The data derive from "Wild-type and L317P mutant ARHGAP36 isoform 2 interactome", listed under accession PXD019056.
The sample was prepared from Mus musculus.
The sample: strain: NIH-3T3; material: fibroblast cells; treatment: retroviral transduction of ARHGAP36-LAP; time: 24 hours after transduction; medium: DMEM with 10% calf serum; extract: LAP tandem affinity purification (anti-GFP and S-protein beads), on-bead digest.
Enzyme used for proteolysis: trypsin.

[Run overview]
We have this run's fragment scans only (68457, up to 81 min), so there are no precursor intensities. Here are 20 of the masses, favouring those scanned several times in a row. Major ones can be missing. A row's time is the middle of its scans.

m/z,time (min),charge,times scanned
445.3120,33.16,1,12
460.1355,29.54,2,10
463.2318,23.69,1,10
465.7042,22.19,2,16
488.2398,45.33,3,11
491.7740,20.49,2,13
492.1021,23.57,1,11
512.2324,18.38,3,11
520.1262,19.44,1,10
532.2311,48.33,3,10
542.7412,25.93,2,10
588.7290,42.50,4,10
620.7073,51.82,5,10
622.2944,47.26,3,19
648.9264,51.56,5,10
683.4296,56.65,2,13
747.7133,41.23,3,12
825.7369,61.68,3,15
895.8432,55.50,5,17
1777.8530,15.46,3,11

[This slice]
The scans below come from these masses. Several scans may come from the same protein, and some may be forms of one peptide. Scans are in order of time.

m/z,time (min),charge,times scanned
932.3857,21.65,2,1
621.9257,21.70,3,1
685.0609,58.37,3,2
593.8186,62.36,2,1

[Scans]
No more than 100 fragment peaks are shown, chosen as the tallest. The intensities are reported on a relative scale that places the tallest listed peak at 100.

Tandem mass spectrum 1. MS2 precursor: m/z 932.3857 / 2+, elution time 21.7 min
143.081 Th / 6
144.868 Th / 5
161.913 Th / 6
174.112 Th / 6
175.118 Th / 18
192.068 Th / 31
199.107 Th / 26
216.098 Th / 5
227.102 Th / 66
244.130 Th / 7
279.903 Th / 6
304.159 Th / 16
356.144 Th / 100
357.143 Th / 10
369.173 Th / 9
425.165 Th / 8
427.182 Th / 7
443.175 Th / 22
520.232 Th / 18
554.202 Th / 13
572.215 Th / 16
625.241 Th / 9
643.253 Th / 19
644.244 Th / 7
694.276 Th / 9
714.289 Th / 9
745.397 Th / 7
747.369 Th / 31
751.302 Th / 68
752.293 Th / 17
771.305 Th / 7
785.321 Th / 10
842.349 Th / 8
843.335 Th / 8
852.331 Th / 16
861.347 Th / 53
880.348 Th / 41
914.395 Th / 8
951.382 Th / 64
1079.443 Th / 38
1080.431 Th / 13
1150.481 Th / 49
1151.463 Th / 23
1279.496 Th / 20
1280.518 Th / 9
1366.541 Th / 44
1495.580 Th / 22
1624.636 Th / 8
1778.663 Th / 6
Peptide matches:
1) AAPEESEAQAEGC(+71.04)SEER, 0.99
From: H/ACA ribonucleoprotein complex subunit 2 (Nhp2, Q9CRB2)
Peak identities: 175.118: y1 | 304.159: y2 | 520.232: y4 | 694.276: y5 | 751.302: y6 | 880.348: y7 | 951.382: y8 | 1079.443: y9 | 1150.481: y10 | 1366.541: y12 | 1495.580: y13 | 1624.636: y14 | 861.347: y15++ | 143.081: b2 | 369.173: b4 | 714.289: b7 | 785.321: b8 | 852.331: y15-H2O++ | 199.107: internal PE-CO | 227.102: internal PE | 356.144: internal PEE | 427.182: internal APEE | 443.175: internal PEES | 572.215: internal PEESE | 643.253: internal PEESEA

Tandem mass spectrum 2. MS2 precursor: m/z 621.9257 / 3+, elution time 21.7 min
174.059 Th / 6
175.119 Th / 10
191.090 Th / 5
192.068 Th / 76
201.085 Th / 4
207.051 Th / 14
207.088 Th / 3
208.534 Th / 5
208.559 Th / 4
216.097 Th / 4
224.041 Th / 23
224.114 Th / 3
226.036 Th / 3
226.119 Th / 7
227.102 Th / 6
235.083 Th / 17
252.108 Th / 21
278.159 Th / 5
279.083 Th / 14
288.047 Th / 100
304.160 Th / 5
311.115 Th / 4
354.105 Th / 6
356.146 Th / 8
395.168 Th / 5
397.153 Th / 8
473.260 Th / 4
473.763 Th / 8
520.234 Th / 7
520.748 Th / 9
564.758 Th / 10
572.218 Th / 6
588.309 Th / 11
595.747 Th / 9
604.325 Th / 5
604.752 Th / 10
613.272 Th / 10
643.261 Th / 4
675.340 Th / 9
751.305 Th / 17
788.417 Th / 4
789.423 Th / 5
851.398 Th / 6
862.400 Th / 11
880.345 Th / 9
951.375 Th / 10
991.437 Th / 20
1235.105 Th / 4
The same neutral mass as scan 1, at another charge and at about the same time. The peaks in common include that scan's y1, y2, y4, y6, y7 and y8.
Peptide matches:
1) AAPEESEAQAEGC(+71.04)SEER, 0.90
From: H/ACA ribonucleoprotein complex subunit 2 (Nhp2, Q9CRB2)
Peak identities: 175.119: y1 | 304.160: y2 | 520.234: y4 | 751.305: y6 | 880.345: y7 | 951.375: y8 | 252.108: y4-NH3++

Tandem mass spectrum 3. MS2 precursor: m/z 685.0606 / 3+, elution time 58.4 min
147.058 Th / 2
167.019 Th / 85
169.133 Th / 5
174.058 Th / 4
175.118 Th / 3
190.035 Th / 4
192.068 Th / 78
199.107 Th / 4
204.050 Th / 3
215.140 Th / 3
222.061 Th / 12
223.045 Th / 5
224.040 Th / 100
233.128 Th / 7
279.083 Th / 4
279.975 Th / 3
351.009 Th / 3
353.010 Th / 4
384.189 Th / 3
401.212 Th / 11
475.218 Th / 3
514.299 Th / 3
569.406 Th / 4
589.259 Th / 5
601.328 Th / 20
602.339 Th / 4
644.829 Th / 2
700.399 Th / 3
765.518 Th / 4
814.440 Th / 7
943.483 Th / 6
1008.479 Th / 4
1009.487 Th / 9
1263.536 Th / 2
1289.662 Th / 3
Peptide matches:
1) LKTLLPVPTFENVSIPER, 0.99
From: Large ribosomal subunit protein uL16m (Mrpl16, Q99N93)
Peak identities: 175.118: y1 | 401.212: y3 | 514.299: y4 | 601.328: y5 | 700.399: y6 | 814.440: y7 | 943.483: y8 | 644.829: y11++ | 569.406: b5 | 765.518: b7 | 384.189: y3-NH3

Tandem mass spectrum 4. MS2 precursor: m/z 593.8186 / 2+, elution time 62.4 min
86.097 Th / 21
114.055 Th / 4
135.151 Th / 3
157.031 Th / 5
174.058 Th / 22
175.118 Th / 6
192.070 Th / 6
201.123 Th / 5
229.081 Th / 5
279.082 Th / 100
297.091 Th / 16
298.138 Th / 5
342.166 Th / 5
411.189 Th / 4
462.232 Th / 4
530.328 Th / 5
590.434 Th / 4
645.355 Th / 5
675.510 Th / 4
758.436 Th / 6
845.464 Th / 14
Peptide matches:
1) (+42.01)-ADLSLDELIR, 0.99
From: Polymerase delta-interacting protein 3 (Poldip3, Q8BG81)
Peak identities: 175.118: y1 | 530.328: y4 | 645.355: y5 | 758.436: y6 | 845.464: y7 | 114.055: b1 | 229.081: b2 | 342.166: b3 | 411.189: b4-H2O | 86.097: Imm-L/I

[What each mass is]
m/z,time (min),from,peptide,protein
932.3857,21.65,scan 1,AAPEESEAQAEGC(+71.04)SEER,Nhp2
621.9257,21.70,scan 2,AAPEESEAQAEGC(+71.04)SEER,Nhp2
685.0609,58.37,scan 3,LKTLLPVPTFENVSIPER,Mrpl16
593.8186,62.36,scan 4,(+42.01)-ADLSLDELIR,Poldip3